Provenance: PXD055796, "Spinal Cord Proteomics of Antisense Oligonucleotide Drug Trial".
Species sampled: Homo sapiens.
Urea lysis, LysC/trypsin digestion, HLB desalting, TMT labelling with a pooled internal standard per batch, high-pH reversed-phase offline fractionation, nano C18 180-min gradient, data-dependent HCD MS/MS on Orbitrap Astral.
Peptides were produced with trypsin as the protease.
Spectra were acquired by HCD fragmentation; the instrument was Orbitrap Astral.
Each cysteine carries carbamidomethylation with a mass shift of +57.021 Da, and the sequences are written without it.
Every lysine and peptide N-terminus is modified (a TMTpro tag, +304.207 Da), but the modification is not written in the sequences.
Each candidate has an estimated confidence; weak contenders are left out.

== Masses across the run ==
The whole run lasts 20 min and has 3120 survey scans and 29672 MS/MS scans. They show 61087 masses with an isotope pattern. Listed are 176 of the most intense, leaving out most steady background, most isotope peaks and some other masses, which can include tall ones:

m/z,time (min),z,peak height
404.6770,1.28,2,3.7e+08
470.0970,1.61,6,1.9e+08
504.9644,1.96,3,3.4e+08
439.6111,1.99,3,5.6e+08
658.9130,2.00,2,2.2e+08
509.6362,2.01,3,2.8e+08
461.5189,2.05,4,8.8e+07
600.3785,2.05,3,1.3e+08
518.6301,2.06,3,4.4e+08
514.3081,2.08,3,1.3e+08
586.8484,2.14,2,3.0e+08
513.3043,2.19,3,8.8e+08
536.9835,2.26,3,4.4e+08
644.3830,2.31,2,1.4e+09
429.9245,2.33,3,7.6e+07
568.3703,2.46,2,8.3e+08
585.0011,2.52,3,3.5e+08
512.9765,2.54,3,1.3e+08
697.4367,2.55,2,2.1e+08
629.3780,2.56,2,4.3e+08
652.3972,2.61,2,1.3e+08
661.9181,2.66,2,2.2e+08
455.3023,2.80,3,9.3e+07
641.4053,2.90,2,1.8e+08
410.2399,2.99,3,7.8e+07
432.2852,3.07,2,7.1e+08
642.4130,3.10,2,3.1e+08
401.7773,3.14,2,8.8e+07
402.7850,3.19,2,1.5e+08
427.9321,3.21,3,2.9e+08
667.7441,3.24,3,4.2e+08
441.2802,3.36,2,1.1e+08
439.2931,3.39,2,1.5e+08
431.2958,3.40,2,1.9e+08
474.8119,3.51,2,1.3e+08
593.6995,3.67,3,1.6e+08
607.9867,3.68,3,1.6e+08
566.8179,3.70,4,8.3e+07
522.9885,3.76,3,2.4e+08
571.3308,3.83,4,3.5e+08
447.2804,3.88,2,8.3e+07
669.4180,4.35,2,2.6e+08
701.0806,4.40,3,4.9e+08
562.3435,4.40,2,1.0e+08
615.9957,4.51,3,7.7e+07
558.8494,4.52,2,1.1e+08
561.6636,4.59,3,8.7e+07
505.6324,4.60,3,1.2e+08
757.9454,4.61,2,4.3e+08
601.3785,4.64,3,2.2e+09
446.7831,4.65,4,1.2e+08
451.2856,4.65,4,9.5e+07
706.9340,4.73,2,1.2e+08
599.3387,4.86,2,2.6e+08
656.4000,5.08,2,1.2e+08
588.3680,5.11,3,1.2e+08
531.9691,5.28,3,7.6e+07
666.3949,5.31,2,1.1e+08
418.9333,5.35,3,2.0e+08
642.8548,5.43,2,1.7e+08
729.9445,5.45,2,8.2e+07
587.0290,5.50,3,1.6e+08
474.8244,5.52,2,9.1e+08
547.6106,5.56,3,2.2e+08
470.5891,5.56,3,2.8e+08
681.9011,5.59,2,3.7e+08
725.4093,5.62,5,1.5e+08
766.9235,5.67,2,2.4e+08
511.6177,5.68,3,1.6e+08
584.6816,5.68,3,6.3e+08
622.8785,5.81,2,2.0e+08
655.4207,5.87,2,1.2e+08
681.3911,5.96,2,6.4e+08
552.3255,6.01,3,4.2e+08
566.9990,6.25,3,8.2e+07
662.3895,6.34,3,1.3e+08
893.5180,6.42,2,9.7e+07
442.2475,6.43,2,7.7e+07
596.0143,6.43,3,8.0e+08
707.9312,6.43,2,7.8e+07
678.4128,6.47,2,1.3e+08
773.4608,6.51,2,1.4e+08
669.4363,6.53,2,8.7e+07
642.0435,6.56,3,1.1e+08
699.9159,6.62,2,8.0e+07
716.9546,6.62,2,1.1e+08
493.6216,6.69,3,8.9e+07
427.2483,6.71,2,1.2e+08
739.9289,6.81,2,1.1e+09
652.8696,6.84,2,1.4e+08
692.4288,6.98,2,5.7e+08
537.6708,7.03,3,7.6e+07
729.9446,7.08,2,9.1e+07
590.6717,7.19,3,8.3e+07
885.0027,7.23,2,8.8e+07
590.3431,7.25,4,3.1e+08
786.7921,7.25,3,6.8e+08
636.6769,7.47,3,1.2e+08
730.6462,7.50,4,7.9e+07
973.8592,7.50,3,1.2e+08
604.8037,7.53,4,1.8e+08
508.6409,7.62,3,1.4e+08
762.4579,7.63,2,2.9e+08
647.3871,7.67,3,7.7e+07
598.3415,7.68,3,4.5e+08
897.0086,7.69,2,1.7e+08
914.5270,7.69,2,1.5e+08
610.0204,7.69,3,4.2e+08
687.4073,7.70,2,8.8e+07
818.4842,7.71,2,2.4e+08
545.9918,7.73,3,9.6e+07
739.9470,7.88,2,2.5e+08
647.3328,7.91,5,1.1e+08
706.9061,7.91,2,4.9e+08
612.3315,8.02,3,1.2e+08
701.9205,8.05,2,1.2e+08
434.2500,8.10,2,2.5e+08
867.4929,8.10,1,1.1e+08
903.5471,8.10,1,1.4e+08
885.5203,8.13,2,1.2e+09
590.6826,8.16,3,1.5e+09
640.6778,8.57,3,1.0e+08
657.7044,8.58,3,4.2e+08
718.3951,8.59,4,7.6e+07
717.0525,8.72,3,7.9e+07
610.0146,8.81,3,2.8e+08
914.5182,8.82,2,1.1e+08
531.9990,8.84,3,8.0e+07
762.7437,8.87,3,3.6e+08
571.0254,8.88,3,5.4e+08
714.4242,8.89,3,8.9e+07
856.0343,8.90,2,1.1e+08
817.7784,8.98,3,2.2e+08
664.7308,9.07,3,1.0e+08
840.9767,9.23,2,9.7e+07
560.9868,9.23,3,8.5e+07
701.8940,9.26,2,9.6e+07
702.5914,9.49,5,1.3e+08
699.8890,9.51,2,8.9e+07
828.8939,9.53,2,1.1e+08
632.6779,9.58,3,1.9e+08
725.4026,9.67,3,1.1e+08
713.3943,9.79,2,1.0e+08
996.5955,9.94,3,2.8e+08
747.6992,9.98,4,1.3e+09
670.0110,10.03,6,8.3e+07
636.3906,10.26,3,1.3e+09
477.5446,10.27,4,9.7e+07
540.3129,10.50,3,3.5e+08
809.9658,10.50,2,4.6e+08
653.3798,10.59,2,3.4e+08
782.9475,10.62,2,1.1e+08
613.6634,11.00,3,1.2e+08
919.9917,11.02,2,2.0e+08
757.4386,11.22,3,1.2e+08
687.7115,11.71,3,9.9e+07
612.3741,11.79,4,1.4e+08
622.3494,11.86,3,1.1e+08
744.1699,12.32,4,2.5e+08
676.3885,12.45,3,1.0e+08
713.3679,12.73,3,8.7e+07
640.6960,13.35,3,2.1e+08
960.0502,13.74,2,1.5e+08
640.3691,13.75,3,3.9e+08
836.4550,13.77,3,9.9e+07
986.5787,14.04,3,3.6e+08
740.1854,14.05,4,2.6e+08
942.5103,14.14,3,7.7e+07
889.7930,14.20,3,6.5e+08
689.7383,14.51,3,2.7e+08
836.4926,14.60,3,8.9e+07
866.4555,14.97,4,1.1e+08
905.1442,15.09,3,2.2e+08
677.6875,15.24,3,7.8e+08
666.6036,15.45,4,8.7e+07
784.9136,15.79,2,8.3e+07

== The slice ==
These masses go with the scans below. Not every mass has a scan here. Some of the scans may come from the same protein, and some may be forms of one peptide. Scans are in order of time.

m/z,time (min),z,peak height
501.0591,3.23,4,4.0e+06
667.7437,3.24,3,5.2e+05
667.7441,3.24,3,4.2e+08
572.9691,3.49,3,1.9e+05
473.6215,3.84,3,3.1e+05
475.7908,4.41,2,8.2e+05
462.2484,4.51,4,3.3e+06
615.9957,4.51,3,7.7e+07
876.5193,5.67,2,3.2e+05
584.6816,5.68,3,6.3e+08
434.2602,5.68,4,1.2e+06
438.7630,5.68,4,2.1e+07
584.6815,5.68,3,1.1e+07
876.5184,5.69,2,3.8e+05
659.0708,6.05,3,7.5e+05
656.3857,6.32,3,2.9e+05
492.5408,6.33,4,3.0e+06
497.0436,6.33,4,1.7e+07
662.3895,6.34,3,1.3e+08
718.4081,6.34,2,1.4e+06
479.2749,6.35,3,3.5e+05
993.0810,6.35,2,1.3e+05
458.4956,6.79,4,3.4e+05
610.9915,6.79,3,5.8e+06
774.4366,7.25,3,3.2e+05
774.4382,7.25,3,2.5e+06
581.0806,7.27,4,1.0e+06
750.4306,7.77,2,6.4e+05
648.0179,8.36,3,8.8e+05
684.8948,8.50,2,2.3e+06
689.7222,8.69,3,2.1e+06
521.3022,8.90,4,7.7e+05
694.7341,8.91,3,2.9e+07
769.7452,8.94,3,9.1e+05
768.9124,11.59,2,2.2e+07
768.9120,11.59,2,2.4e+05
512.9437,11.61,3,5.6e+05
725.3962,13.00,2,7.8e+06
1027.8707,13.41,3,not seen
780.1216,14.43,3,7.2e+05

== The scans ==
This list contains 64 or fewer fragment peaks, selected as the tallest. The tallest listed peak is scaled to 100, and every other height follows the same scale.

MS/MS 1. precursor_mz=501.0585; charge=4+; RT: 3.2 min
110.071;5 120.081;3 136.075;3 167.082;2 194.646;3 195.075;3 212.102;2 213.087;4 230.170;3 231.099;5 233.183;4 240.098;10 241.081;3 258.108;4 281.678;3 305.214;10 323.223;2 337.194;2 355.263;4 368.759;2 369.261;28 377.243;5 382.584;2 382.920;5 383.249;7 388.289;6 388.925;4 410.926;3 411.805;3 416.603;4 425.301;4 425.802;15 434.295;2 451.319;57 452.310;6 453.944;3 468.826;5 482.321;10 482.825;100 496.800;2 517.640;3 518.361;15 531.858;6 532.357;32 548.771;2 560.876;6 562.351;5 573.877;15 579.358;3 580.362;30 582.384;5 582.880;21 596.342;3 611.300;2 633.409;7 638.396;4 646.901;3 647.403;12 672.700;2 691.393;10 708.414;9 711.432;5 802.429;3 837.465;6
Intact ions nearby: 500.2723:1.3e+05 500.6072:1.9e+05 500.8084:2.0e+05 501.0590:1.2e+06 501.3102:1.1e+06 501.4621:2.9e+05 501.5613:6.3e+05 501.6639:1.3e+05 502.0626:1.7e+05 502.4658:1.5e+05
Shortlist:
- KLNVTEQEK	99%
Marked peaks:
  482.825 b3²⁺
  451.319 y1
  532.357 b4²⁺
  580.362 y2
  369.261 b1²⁺
  582.880 b5²⁺
  573.877 b5-H2O²⁺
  425.802 b2²⁺
  647.403 b6²⁺
  240.098 internal EQ-H2O
  305.214 intact tag
  691.393 y3-NH3
  708.414 y3
  837.465 y4
  562.351 y2-H2O
  231.099 internal TE
  711.432 b7²⁺
  213.087 internal TE-H2O
  258.108 internal EQ
  638.396 b6-H2O²⁺
  281.678 y2-H2O²⁺
  434.295 y1-NH3
  496.800 precursor-NH3⁴⁺

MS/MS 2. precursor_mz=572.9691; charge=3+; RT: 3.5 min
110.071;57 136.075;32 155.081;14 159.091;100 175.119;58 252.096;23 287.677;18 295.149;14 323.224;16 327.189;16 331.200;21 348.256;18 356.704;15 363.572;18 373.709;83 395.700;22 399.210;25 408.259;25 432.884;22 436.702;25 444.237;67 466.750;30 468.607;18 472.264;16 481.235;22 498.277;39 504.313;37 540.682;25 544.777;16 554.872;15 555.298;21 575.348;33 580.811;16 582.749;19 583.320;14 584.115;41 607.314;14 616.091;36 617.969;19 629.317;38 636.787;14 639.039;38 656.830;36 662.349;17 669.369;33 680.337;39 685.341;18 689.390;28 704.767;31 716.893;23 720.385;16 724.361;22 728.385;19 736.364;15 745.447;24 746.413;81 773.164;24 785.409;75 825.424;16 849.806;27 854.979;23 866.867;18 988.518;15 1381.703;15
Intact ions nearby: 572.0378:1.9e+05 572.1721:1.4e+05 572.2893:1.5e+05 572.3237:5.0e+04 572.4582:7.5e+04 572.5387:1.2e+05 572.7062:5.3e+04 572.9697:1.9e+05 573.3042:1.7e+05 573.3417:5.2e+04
Shortlist:
- AQANGWGVMVSHR	99%
Marked peaks:
  159.091 immonium W
  746.413 b5
  785.409 y7
  175.119 y1
  110.071 immonium H
  498.277 y4
  629.317 y5
  504.313 b2
  575.348 b3
  689.390 b4
  399.210 y3
  728.385 y6
  348.256 a1
  295.149 y2-NH3

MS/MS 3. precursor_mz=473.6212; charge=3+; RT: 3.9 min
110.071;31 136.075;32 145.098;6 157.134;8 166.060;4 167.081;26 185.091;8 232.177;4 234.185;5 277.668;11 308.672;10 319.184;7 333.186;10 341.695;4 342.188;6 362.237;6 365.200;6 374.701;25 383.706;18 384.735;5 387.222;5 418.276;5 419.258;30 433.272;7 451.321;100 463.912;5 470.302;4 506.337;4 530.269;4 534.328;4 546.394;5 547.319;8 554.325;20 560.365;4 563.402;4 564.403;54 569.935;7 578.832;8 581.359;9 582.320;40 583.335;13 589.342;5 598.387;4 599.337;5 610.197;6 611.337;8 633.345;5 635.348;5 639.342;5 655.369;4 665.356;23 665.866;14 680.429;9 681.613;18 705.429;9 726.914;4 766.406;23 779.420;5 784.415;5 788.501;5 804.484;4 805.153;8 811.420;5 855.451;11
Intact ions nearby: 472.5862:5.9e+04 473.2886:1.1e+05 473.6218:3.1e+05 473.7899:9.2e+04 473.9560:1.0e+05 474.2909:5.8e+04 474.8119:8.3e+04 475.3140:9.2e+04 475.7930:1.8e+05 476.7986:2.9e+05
Shortlist:
- GGYTTALK	99%
Marked peaks:
  451.321 y1
  564.403 y2
  582.320 b3
  136.075 immonium Y
  419.258 b2
  665.356 b4-H2O
  766.406 b5-H2O
  554.325 a3
  855.451 b6
  362.237 b1
  784.415 b5
  387.222 internal TTAL
  546.394 y2-H2O

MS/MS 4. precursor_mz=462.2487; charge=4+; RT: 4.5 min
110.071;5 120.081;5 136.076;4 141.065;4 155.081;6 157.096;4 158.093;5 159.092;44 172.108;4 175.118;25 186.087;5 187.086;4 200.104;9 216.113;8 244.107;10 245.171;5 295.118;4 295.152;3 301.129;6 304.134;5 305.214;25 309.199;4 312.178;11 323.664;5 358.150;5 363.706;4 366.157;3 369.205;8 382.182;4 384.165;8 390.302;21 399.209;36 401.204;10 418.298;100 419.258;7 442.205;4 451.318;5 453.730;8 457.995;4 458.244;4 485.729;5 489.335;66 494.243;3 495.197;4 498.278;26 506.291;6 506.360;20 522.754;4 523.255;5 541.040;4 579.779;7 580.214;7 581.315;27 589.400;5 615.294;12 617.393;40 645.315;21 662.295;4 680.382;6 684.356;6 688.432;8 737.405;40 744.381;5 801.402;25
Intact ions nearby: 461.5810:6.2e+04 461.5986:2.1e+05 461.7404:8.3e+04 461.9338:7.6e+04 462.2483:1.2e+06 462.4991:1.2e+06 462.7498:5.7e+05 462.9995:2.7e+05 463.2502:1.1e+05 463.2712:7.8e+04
Relative to scan 2, this peptide measures about 129.08 Da heavier. Recurring here: scan 2's y1, y3 and y4.
Shortlist:
- LAQANGWGVM[Oxidation]VSHR	99%
Marked peaks:
  418.298 b1
  489.335 b2
  159.092 immonium W
  617.393 b3
  737.405 y7-CH4SO
  399.209 y3
  581.315 y5-CH4SO
  498.278 y4
  175.118 y1
  801.402 y7
  305.214 intact tag
  645.315 y5
  390.302 a1
  615.294 y11²⁺
  312.178 y2
  244.107 internal GW
  401.204 y7²⁺
  200.104 internal AQ
  369.205 y7-CH4SO²⁺
  688.432 b4
  216.113 internal GW-CO
  579.779 y10²⁺
  301.129 internal GWG
  680.382 y6-CH4SO
  589.400 a3
  110.071 immonium H
  485.729 y8-NH3²⁺
  358.150 internal NGW
  186.087 internal AN
  158.093 y1-NH3
  744.381 y6
  304.134 internal GVM[Oxidation]
  382.182 y3-NH3
  457.995 precursor-NH3⁴⁺
  458.244 precursor-NH3⁴⁺ M+1
  172.108 internal AQ-CO
  522.754 y9²⁺
  157.096 internal GV
  494.243 y8²⁺
  295.152 y2-NH3

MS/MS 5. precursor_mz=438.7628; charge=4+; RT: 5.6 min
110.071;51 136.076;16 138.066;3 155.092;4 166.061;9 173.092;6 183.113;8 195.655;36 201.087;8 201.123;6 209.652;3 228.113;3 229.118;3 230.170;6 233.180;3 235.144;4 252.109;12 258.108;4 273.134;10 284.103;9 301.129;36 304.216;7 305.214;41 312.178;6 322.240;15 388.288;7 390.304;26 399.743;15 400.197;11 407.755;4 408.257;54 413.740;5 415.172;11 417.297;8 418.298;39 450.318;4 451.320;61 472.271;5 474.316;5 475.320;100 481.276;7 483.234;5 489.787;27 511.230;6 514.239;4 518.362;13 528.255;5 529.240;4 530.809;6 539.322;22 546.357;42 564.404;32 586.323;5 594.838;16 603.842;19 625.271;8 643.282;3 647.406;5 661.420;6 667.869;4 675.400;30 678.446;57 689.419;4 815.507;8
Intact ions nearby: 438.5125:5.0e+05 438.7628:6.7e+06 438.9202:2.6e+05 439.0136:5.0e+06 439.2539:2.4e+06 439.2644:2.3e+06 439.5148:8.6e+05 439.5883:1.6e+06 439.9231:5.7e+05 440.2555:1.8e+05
Shortlist:
- IGAEVYHNLK	99%
Marked peaks:
  475.320 b2
  451.320 y1
  678.446 y3
  408.257 y4²⁺
  110.071 immonium H
  546.357 b3
  305.214 intact tag
  418.298 b1
  301.129 internal YH
  564.404 y2
  675.400 b4
  489.787 y5²⁺
  390.304 a1
  539.322 y6²⁺
  603.842 y7²⁺
  594.838 y7-H2O²⁺
  136.076 immonium Y
  399.743 y4-NH3²⁺
  518.362 a3
  252.109 internal HN
  400.197 internal VYH
  415.172 internal YHN
  273.134 internal YH-CO
  815.507 y4
  201.087 internal AE
  481.276 y5-NH3²⁺
  530.809 y6-NH3²⁺
  201.123 internal EV-CO
  661.420 y3-NH3
  173.092 internal AE-CO
  647.406 a4
  528.255 internal YHNL
  667.869 y9²⁺
  258.108 internal GAE
  514.239 internal VYHN
  529.240 internal EVYH
  229.118 internal EV

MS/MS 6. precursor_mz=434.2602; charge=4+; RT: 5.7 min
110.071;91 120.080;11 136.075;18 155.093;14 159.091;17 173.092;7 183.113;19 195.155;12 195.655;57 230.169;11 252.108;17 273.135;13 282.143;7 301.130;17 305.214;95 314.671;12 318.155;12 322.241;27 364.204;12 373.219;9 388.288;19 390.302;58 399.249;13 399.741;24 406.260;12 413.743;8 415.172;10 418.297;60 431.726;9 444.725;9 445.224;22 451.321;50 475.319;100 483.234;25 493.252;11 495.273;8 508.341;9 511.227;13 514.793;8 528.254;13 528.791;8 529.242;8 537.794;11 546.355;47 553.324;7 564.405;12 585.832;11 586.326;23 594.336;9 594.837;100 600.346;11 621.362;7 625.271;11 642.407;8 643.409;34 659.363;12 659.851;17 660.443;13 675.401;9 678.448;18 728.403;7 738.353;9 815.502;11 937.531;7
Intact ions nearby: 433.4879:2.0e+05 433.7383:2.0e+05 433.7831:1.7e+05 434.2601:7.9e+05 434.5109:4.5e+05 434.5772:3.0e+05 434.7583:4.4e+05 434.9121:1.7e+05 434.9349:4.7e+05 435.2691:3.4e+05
Shortlist: no reliable match

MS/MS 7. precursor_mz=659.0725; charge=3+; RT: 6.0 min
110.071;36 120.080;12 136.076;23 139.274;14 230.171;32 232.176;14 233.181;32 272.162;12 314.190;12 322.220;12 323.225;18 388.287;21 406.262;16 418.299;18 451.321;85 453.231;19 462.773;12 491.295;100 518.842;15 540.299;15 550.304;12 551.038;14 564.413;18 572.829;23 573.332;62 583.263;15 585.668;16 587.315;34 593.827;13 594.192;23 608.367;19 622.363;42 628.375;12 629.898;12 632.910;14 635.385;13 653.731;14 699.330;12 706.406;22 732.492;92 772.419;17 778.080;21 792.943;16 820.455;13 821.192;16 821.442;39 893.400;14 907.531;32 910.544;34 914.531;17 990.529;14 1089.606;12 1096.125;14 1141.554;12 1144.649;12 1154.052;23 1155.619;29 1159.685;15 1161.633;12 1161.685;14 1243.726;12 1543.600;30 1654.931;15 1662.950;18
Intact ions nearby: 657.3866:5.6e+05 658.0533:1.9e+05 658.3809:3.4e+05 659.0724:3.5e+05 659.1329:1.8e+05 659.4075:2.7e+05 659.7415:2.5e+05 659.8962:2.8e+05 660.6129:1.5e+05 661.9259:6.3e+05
Shortlist:
- KEDYVPALK	95%
Marked peaks:
  491.295 b3²⁺
  732.492 y4
  451.321 y1
  622.363 b5²⁺
  572.829 b4²⁺
  136.076 immonium Y
  706.406 b7²⁺
  564.413 y2
  1243.726 b5
  1144.649 b4

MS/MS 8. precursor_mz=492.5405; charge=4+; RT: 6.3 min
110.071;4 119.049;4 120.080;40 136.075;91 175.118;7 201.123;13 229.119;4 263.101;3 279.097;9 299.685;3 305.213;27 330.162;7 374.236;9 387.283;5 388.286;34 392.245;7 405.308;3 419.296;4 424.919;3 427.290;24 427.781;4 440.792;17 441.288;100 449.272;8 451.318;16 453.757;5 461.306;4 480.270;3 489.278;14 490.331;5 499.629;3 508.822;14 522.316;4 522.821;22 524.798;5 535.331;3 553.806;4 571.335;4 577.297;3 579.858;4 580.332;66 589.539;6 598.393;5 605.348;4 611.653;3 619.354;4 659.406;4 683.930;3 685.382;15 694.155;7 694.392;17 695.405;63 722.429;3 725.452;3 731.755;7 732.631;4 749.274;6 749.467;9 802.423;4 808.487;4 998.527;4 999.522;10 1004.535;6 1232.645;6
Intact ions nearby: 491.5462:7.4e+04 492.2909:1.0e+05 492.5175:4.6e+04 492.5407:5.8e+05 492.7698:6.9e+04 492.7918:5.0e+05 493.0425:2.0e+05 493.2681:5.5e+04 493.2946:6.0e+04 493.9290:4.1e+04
Shortlist:
- SGKYDLD[Dehydrated]FK	90%
Marked peaks:
  441.288 b3²⁺
  136.075 immonium Y
  580.332 b5²⁺
  695.405 y3
  120.080 immonium F
  305.213 intact tag
  522.821 b4²⁺
  451.318 y1
  685.382 b7²⁺
  201.123 internal DL-CO
  279.097 internal YD
  392.245 b1
  490.331 internal GK
  598.393 y2
  229.119 internal DL
  808.487 y4

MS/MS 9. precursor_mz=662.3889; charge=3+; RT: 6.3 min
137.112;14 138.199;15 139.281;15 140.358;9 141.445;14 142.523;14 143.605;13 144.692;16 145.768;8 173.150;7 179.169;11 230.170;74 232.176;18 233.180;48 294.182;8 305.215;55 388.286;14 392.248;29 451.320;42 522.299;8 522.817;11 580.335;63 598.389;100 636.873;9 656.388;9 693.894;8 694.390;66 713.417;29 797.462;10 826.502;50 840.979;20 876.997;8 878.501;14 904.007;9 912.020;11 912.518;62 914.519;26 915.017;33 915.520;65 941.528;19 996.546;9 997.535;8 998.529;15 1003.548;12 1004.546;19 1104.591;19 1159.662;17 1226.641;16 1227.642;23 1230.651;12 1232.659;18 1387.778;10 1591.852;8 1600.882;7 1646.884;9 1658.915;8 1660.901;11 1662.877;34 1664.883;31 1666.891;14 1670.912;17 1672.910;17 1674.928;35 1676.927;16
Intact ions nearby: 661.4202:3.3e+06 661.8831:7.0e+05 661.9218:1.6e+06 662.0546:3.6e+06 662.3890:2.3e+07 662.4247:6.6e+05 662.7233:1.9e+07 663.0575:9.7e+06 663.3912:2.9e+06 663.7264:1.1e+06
Relative to scan 8, the neutral mass is about 18.01 Da heavier. Recurring here: that scan's b1, b4²⁺, b5²⁺, y1 and y2. Moved by the same mass, divided by the ion's charge: scan 8's b7²⁺ to 694.390, y3 to 713.417, y4 to 826.502.
Shortlist:
- SGKYDLDFK	99%
Marked peaks:
  598.389 y2
  694.390 b7²⁺
  580.335 b5²⁺
  305.215 intact tag
  826.502 y4
  451.320 y1
  713.417 y3
  392.248 b1
  941.528 y5
  1104.591 y6
  1159.662 b5
  522.817 b4²⁺
  797.462 y8²⁺
  1387.778 b7
  656.388 precursor-H2O³⁺
  636.873 b6²⁺

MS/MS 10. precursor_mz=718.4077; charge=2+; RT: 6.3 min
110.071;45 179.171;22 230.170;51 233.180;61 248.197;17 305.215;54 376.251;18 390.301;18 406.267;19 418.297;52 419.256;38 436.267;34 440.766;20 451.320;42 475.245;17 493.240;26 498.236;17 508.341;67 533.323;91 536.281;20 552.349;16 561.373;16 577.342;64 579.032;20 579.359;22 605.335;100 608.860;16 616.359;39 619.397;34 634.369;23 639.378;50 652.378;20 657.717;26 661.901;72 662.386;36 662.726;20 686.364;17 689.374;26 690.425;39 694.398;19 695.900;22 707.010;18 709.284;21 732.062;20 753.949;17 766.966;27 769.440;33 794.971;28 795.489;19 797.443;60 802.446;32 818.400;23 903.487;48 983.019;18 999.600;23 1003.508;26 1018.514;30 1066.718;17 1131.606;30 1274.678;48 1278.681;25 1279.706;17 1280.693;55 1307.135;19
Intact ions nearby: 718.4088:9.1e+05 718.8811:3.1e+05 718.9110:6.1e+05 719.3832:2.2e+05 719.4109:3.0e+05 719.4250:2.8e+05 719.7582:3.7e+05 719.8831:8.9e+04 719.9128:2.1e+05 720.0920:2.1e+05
Shortlist:
- LDTYMGK	99%
Marked peaks:
  533.323 b2
  508.341 y2
  797.443 b4
  305.215 intact tag
  418.297 b1
  639.378 y3
  903.487 y5
  451.320 y1
  616.359 b3-H2O
  769.440 a4
  802.446 y4
  1018.514 y6
  634.369 b3
  390.301 a1

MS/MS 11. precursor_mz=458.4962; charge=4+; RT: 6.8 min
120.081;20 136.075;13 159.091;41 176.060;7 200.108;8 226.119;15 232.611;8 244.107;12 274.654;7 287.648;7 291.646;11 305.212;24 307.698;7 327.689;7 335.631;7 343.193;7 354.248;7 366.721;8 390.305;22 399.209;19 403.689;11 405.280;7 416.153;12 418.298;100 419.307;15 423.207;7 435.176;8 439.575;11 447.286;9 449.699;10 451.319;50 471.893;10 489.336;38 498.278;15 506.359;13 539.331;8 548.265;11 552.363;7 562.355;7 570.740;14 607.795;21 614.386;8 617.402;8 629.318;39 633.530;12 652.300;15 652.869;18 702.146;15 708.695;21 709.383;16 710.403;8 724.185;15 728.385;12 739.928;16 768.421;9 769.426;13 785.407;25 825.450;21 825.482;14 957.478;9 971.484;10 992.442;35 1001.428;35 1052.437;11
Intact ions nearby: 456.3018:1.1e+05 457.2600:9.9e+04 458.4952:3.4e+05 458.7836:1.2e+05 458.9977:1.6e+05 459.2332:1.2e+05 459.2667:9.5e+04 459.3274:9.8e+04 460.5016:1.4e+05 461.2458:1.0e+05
Compared with scan 4, the neutral mass is about 15.01 Da lighter. Recurring here: that scan's b1, b2, y3 and y4. Moved by the same mass, divided by the ion's charge: that scan's y11²⁺ to 607.795.
Shortlist:
- LAQAN[Deamidated]GWGVMVSHR	95%
Marked peaks:
  418.298 b1
  159.091 immonium W
  629.318 y5
  489.336 b2
  785.407 y7
  305.212 intact tag
  390.305 a1
  607.795 y11²⁺
  399.209 y3
  498.278 y4
  416.153 internal N[Deamidated]GWG
  728.385 y6
  471.893 y13³⁺
  971.484 y8
  200.108 y3²⁺

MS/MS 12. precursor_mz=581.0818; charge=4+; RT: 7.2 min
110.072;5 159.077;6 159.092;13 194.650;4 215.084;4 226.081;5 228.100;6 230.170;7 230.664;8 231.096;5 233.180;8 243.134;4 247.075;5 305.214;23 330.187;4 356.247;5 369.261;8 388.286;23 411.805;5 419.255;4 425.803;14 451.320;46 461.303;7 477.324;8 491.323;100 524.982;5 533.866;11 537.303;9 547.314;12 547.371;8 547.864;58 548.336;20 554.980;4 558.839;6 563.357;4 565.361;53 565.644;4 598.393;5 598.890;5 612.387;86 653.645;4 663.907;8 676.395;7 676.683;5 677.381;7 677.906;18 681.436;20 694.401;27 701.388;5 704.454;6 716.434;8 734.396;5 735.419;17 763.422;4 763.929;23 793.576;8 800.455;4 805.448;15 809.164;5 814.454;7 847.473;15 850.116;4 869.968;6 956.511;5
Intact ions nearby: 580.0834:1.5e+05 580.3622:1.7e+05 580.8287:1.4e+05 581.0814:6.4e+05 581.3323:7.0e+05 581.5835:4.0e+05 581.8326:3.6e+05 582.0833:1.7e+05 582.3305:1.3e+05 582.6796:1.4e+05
Shortlist:
- KLMIEMDGTENK	99%
Marked peaks:
  491.323 b3²⁺
  612.387 b5²⁺
  547.864 b4²⁺
  565.361 y2
  451.320 y1
  694.401 y3
  305.214 intact tag
  763.929 b8²⁺
  548.336 y2-NH3
  677.906 b6²⁺
  735.419 b7²⁺
  805.448 b9-H2O²⁺
  425.803 b2²⁺
  369.261 b1²⁺
  676.395 y3-H2O
  677.381 y3-NH3
  814.454 b9²⁺
  159.077 internal GT
  869.968 b10-H2O²⁺
  247.075 internal MD
  231.096 internal TE
  243.134 internal IE

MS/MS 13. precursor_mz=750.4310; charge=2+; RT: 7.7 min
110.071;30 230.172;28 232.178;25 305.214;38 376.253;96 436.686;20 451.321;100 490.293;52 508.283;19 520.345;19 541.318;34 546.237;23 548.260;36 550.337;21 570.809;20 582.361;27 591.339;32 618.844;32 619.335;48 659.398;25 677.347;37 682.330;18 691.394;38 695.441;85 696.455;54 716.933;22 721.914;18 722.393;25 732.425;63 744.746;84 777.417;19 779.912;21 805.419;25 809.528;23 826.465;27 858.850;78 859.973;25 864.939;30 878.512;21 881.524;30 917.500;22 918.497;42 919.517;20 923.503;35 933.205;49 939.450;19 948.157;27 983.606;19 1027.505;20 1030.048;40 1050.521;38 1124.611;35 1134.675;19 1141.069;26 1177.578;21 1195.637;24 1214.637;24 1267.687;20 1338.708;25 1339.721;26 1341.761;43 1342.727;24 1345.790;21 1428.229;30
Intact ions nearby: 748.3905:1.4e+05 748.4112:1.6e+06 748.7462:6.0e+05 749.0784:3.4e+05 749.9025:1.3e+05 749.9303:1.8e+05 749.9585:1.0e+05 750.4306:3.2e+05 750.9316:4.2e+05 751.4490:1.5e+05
Shortlist:
- ANEWLMK	99%
Marked peaks:
  451.321 y1
  376.253 b1
  695.441 y3
  490.293 b2
  619.335 b3
  918.497 b5
  305.214 intact tag
  1124.611 y6
  591.339 a3
  881.524 y4
  582.361 y2
  805.419 b4
  777.417 a4

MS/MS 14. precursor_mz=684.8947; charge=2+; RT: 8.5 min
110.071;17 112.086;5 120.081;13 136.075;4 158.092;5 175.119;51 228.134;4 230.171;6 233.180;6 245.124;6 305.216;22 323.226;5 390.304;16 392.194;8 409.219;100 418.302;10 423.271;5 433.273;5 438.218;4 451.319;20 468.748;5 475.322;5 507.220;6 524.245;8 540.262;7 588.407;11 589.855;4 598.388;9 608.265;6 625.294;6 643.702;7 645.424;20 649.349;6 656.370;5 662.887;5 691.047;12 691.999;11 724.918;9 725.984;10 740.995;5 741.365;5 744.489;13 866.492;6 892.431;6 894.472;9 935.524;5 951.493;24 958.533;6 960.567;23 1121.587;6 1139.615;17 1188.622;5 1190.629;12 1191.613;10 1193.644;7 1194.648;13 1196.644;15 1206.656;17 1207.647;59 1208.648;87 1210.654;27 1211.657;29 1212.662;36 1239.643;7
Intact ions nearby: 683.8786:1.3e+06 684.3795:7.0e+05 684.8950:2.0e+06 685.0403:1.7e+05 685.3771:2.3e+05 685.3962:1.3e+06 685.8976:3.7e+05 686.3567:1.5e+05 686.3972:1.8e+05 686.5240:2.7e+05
Shortlist:
- LGLGVTDFSR	99%
Marked peaks:
  409.219 y3
  175.119 y1
  951.493 y9
  960.567 b7
  305.216 intact tag
  645.424 b4
  390.304 a1
  744.489 b5
  1194.648 b9
  120.081 immonium F
  588.407 b3
  418.302 b1
  894.472 y8
  392.194 y3-NH3
  524.245 y4
  507.220 y4-NH3
  625.294 y5
  608.265 y5-NH3
  245.124 y2-NH3
  475.322 b2
  112.086 immonium R-NH3
  158.092 y1-NH3
  228.134 internal GLG

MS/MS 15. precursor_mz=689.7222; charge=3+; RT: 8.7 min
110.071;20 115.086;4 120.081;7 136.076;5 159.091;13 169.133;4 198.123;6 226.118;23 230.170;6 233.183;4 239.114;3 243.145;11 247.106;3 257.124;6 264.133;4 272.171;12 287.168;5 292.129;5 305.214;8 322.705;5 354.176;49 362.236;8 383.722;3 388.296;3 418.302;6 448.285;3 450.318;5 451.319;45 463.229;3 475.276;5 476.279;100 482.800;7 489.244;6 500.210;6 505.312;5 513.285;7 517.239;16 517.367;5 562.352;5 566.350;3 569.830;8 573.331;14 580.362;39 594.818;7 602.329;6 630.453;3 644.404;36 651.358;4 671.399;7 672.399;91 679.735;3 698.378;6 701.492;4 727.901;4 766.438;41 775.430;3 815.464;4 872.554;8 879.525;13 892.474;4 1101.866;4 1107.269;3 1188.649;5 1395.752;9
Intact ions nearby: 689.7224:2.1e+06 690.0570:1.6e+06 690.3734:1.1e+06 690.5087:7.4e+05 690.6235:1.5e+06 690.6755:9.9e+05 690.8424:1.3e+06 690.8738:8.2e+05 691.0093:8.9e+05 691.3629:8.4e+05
Shortlist:
- GNPVPQQYLWEK	99%
Marked peaks:
  476.279 b2
  672.399 b4
  354.176 internal PQQ
  451.319 y1
  766.438 y3
  580.362 y2
  644.404 a4
  226.118 internal PQ
  517.239 internal PQQY
  573.331 b3
  879.525 y4
  159.091 immonium W
  1395.752 y8
  362.236 b1
  305.214 intact tag
  513.285 y5-NH3²⁺
  257.124 internal QQ
  698.378 y8²⁺
  198.123 internal PQ-CO
  562.352 y2-H2O
  136.076 immonium Y
  292.129 internal QY
  264.133 internal QY-CO
  448.285 a2
  383.722 y3²⁺

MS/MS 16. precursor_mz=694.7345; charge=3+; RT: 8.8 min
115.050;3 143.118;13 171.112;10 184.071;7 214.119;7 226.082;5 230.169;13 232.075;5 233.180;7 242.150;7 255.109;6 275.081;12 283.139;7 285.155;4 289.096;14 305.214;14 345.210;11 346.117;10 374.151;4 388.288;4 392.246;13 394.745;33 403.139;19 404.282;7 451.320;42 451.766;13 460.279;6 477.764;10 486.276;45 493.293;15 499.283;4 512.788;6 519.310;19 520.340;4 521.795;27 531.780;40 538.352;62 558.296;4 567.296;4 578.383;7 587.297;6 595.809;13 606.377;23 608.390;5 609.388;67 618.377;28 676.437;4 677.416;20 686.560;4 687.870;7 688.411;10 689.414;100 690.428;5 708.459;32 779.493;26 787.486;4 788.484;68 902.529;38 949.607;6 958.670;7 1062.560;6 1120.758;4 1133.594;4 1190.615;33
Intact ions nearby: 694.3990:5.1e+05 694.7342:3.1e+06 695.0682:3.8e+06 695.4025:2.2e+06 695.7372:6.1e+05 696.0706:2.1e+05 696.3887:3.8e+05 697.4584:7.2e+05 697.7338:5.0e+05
Shortlist:
- VDVAVNCAGIAVASK	99%
Marked peaks:
  689.414 b4
  788.484 b5
  609.388 y3
  538.352 y2
  451.320 y1
  902.529 b6
  1190.615 b9
  708.459 y4
  618.377 b3
  779.493 y5
  519.310 b2
  403.139 internal NCAG
  289.096 internal CAG
  305.214 intact tag
  143.118 internal VA-CO
  275.081 internal NC
  171.112 internal VA
  346.117 internal NCA
  242.150 internal AGI
  214.119 internal VN
  404.282 b1
  1062.560 b7
  949.607 y7
  232.075 internal CA
  1133.594 b8
  285.155 internal AVN
  520.340 y2-H2O
  374.151 internal VNC

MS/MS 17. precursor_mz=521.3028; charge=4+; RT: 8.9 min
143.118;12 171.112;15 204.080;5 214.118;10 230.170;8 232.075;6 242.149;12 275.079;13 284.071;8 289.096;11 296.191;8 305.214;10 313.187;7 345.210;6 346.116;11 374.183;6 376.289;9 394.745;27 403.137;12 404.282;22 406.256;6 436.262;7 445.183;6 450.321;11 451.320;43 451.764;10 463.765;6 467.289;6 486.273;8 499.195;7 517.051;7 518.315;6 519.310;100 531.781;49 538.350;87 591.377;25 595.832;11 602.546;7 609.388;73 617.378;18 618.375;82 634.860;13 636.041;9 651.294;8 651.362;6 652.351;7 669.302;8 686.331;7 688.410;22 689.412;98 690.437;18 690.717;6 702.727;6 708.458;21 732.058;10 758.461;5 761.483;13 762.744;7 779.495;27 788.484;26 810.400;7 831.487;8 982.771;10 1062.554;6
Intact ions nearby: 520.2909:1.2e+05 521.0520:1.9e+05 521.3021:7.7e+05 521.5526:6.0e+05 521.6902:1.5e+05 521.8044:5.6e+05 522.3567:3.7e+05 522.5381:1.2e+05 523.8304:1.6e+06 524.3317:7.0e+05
The same neutral mass as scan 16, in a different charge state and at about the same time. The peaks in common include scan 16's b4, b5, b7, y1, y2, y3, y4 and y5.
Shortlist:
- VDVAVNCAGIAVASK	99%
Marked peaks:
  519.310 b2
  689.412 b4
  538.350 y2
  618.375 b3
  609.388 y3
  451.320 y1
  779.495 y5
  788.484 b5
  591.377 y3-H2O
  404.282 b1
  708.458 y4
  171.112 internal VA
  275.079 internal NC
  761.483 y5-H2O
  143.118 internal VA-CO
  403.137 internal NCAG
  242.149 internal AGI
  289.096 internal CAG
  346.116 internal NCA
  305.214 intact tag
  214.118 internal VN
  376.289 a1
  296.191 y3-H2O²⁺
  313.187 internal AGIA
  1062.554 b7
  445.183 internal AVNC
  232.075 internal CA
  204.080 internal CA-CO

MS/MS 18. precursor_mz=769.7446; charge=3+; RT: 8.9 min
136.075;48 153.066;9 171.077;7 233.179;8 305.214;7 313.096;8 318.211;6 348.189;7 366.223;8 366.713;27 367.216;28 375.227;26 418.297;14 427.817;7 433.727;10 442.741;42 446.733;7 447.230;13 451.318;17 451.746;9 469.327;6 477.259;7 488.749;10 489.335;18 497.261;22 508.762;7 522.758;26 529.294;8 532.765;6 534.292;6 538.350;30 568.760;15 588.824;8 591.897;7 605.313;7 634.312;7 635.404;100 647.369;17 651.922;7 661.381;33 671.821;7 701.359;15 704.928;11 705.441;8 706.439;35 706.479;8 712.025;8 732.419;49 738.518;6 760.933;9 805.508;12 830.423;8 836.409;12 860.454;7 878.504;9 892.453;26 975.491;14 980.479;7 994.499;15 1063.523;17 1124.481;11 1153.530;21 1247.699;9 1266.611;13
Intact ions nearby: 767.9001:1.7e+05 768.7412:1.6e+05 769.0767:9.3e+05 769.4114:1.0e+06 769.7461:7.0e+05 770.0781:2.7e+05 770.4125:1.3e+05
Shortlist:
- LAGDACTCLYAVAPSK selected as M+2	99%
Marked peaks:
  635.404 y3
  732.419 b5
  136.075 immonium Y
  706.439 y4
  661.381 b4
  538.350 y2
  892.453 b6
  1153.530 b8
  489.335 b2
  451.318 y1
  418.297 b1
  975.491 b7-H2O
  1266.611 b9
  805.508 y5
  305.214 intact tag
  348.189 internal LYA

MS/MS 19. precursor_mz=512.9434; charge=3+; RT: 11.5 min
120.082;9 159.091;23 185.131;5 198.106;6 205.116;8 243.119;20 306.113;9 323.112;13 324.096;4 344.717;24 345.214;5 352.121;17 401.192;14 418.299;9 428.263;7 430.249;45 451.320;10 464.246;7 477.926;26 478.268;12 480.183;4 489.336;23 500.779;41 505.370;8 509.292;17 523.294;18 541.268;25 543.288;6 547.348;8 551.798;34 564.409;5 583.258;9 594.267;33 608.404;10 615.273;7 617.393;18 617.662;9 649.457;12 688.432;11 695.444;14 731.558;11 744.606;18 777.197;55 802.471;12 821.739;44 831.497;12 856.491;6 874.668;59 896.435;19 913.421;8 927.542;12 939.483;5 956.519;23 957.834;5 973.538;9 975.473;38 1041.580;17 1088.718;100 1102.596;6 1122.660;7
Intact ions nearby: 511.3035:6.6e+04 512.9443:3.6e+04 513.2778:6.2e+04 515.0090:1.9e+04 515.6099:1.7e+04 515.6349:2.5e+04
Against scan 4, the neutral mass is about 309.16 Da lighter. Recurring here: that scan's b1, b2, b3 and b4.
Shortlist:
- LAQANGWGVMVS	90%
Marked peaks:
  159.091 immonium W
  489.336 b2
  617.393 b3
  802.471 b5
  688.432 b4
  418.299 b1
  205.116 y2
  1102.596 b8

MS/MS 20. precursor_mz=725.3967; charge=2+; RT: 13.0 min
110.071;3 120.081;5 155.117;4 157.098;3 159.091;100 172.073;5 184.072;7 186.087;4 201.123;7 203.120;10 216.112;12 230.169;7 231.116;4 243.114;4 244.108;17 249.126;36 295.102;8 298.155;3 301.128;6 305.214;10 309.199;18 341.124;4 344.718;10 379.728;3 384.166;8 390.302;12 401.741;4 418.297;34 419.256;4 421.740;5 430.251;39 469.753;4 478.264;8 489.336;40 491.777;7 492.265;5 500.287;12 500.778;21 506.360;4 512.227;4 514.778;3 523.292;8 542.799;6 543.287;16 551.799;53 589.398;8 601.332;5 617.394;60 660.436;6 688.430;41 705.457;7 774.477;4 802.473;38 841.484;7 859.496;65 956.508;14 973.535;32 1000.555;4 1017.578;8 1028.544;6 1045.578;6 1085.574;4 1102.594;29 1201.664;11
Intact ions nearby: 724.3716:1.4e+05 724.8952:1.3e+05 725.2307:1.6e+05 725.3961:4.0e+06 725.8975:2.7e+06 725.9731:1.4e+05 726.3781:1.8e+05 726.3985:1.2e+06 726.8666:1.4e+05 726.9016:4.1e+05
Compared with scan 19, the neutral mass is about 87.03 Da lighter. Recurring here: that scan's b1, b2, b3, b4, b5 and b8.
Shortlist:
- LAQANGWGVMV	99%
Marked peaks:
  159.091 immonium W
  859.496 b6
  617.394 b3
  688.430 b4
  489.336 b2
  802.473 b5
  249.126 y2
  418.297 b1
  1102.594 b8
  244.108 internal GW
  390.302 a1
  216.112 internal GW-CO
  1201.664 b9
  305.214 intact tag
  1017.578 a7
  589.398 a3
  841.484 b6-H2O
  1028.544 b7-NH3
  301.128 internal GWG
  660.436 a4
  1045.578 b7
  172.073 internal NG
  186.087 internal AN
  231.116 y2-H2O
  774.477 a5
  1085.574 b8-NH3
  157.098 internal GV

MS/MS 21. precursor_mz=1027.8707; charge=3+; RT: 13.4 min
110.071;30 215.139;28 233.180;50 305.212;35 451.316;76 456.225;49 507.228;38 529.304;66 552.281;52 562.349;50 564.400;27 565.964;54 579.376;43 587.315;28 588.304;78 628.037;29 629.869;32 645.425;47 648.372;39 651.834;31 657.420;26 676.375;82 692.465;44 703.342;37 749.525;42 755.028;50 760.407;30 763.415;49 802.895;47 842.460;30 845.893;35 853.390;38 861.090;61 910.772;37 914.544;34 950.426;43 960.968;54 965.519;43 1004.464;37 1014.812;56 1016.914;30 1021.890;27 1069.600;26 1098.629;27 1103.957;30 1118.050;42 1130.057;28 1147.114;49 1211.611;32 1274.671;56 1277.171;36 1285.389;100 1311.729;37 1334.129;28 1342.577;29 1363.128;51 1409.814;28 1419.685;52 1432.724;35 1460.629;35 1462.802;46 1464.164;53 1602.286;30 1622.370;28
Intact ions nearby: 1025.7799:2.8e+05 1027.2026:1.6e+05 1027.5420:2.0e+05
Shortlist:
- SHFPGCLAQEMQQQAQELLQK selected as M+2	85%
- something unlisted	15%
Marked peaks:
  676.375 b3
  451.316 y1
  529.304 b2
  552.281 b7²⁺
  562.349 y2-NH3
  692.465 y3
  579.376 y2
  648.372 a3
  305.212 intact tag
  845.893 b12²⁺
  651.834 b9²⁺
  110.071 immonium H

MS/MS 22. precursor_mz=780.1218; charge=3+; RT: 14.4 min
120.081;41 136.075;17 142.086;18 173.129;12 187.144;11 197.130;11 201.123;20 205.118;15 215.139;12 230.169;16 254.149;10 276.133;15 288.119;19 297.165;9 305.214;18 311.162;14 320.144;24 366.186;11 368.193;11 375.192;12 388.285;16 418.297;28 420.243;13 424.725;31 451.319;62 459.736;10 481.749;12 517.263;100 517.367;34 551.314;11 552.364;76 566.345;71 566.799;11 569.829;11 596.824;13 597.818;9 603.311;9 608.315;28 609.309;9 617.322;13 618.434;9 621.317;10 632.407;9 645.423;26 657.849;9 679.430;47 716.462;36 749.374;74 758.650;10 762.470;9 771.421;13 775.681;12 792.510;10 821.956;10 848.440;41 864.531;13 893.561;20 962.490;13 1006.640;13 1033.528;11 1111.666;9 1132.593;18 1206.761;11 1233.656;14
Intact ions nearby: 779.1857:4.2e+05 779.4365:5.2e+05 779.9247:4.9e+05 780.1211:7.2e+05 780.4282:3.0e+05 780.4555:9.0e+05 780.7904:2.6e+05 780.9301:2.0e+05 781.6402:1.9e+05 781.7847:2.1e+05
Shortlist:
- DNSQVNAVTVLTLLDK	99%
Marked peaks:
  517.263 b2-NH3
  749.374 b4
  566.345 y2
  451.319 y1
  679.430 y3
  848.440 b5
  893.561 y5
  201.123 internal VT
  305.214 intact tag
  1132.593 b8
  1233.656 b9
  962.490 b6
  420.243 b1
  1006.640 y6
  215.139 internal LT
  173.129 internal VT-CO
  197.130 internal LT-H2O
  187.144 internal LT-CO
  1206.761 y8
  1033.528 b7
  621.317 b3
  792.510 y4
  603.311 b3-H2O

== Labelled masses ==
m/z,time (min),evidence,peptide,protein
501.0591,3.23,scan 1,KLNVTEQEK,ENO1
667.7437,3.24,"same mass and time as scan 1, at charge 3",KLNVTEQEK,ENO1
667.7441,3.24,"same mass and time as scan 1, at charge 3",KLNVTEQEK,ENO1
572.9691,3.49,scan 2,AQANGWGVMVSHR,ENO1
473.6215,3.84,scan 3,GGYTTALK,SKIC3
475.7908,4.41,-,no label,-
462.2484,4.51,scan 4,LAQANGWGVM[Oxidation]VSHR,ENO1
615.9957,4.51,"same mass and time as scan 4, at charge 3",LAQANGWGVM[Oxidation]VSHR,ENO1
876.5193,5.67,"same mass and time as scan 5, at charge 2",IGAEVYHNLK,ENO1
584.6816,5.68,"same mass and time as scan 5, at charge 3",IGAEVYHNLK,ENO1
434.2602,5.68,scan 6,no label,-
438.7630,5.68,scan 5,IGAEVYHNLK,ENO1
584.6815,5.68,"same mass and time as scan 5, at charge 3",IGAEVYHNLK,ENO1
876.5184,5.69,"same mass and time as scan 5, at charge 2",IGAEVYHNLK,ENO1
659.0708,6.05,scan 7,KEDYVPALK,SKIC3
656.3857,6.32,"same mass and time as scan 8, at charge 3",SGKYDLD[Dehydrated]FK,ENO1
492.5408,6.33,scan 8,SGKYDLD[Dehydrated]FK,ENO1
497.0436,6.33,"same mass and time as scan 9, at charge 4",SGKYDLDFK,ENO1
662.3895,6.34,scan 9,SGKYDLDFK,ENO1
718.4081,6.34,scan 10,LDTYMGK,SKIC3
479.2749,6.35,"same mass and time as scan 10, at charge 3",LDTYMGK,SKIC3
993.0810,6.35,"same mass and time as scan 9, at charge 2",SGKYDLDFK,ENO1
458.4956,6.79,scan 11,LAQAN[Deamidated]GWGVMVSHR,ENO1
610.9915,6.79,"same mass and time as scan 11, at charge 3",LAQAN[Deamidated]GWGVMVSHR,ENO1
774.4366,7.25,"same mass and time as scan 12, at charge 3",KLMIEMDGTENK,ENO1
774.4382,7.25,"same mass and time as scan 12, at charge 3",KLMIEMDGTENK,ENO1
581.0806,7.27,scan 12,KLMIEMDGTENK,ENO1
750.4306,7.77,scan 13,ANEWLMK,MYH14
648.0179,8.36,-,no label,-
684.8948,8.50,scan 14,LGLGVTDFSR,MYH14
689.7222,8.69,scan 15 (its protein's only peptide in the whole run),GNPVPQQYLWEK,CADM3 (rests on one peptide)
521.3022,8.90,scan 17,VDVAVNCAGIAVASK,HSD17B10
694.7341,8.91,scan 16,VDVAVNCAGIAVASK,HSD17B10
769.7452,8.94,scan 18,LAGDACTCLYAVAPSK selected as M+2,SKIC3
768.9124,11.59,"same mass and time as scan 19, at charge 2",LAQANGWGVMVS,ENO1
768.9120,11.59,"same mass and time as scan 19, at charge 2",LAQANGWGVMVS,ENO1
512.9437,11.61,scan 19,LAQANGWGVMVS,ENO1
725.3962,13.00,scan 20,LAQANGWGVMV,ENO1
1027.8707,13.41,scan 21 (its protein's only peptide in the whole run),SHFPGCLAQEMQQQAQELLQK selected as M+2,GEMIN5 (rests on one peptide)
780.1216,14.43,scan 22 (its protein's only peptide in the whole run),DNSQVNAVTVLTLLDK,CAVIN2 (rests on one peptide)

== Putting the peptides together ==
- Scans 1, 2, 4, 5, 8, 9, 11, 12, 19 and 20: 8 peptides of Alpha-enolase (ENO1, P06733). These scans cover residues 81-89, 92-103, 184-193, 254-262 and 359-372 of its 434 residues.
- Scans 3, 7, 10 and 18: 4 peptides of Superkiller complex protein 3 (SKIC3, Q6PGP7). These scans cover residues 488-494, 612-619, 662-670 and 719-734 of its 1564 residues.
- Scans 13 and 14: 2 peptides of Myosin-14 (MYH14, Q7Z406). These scans cover residues 404-413 and 607-613 of its 1995 residues.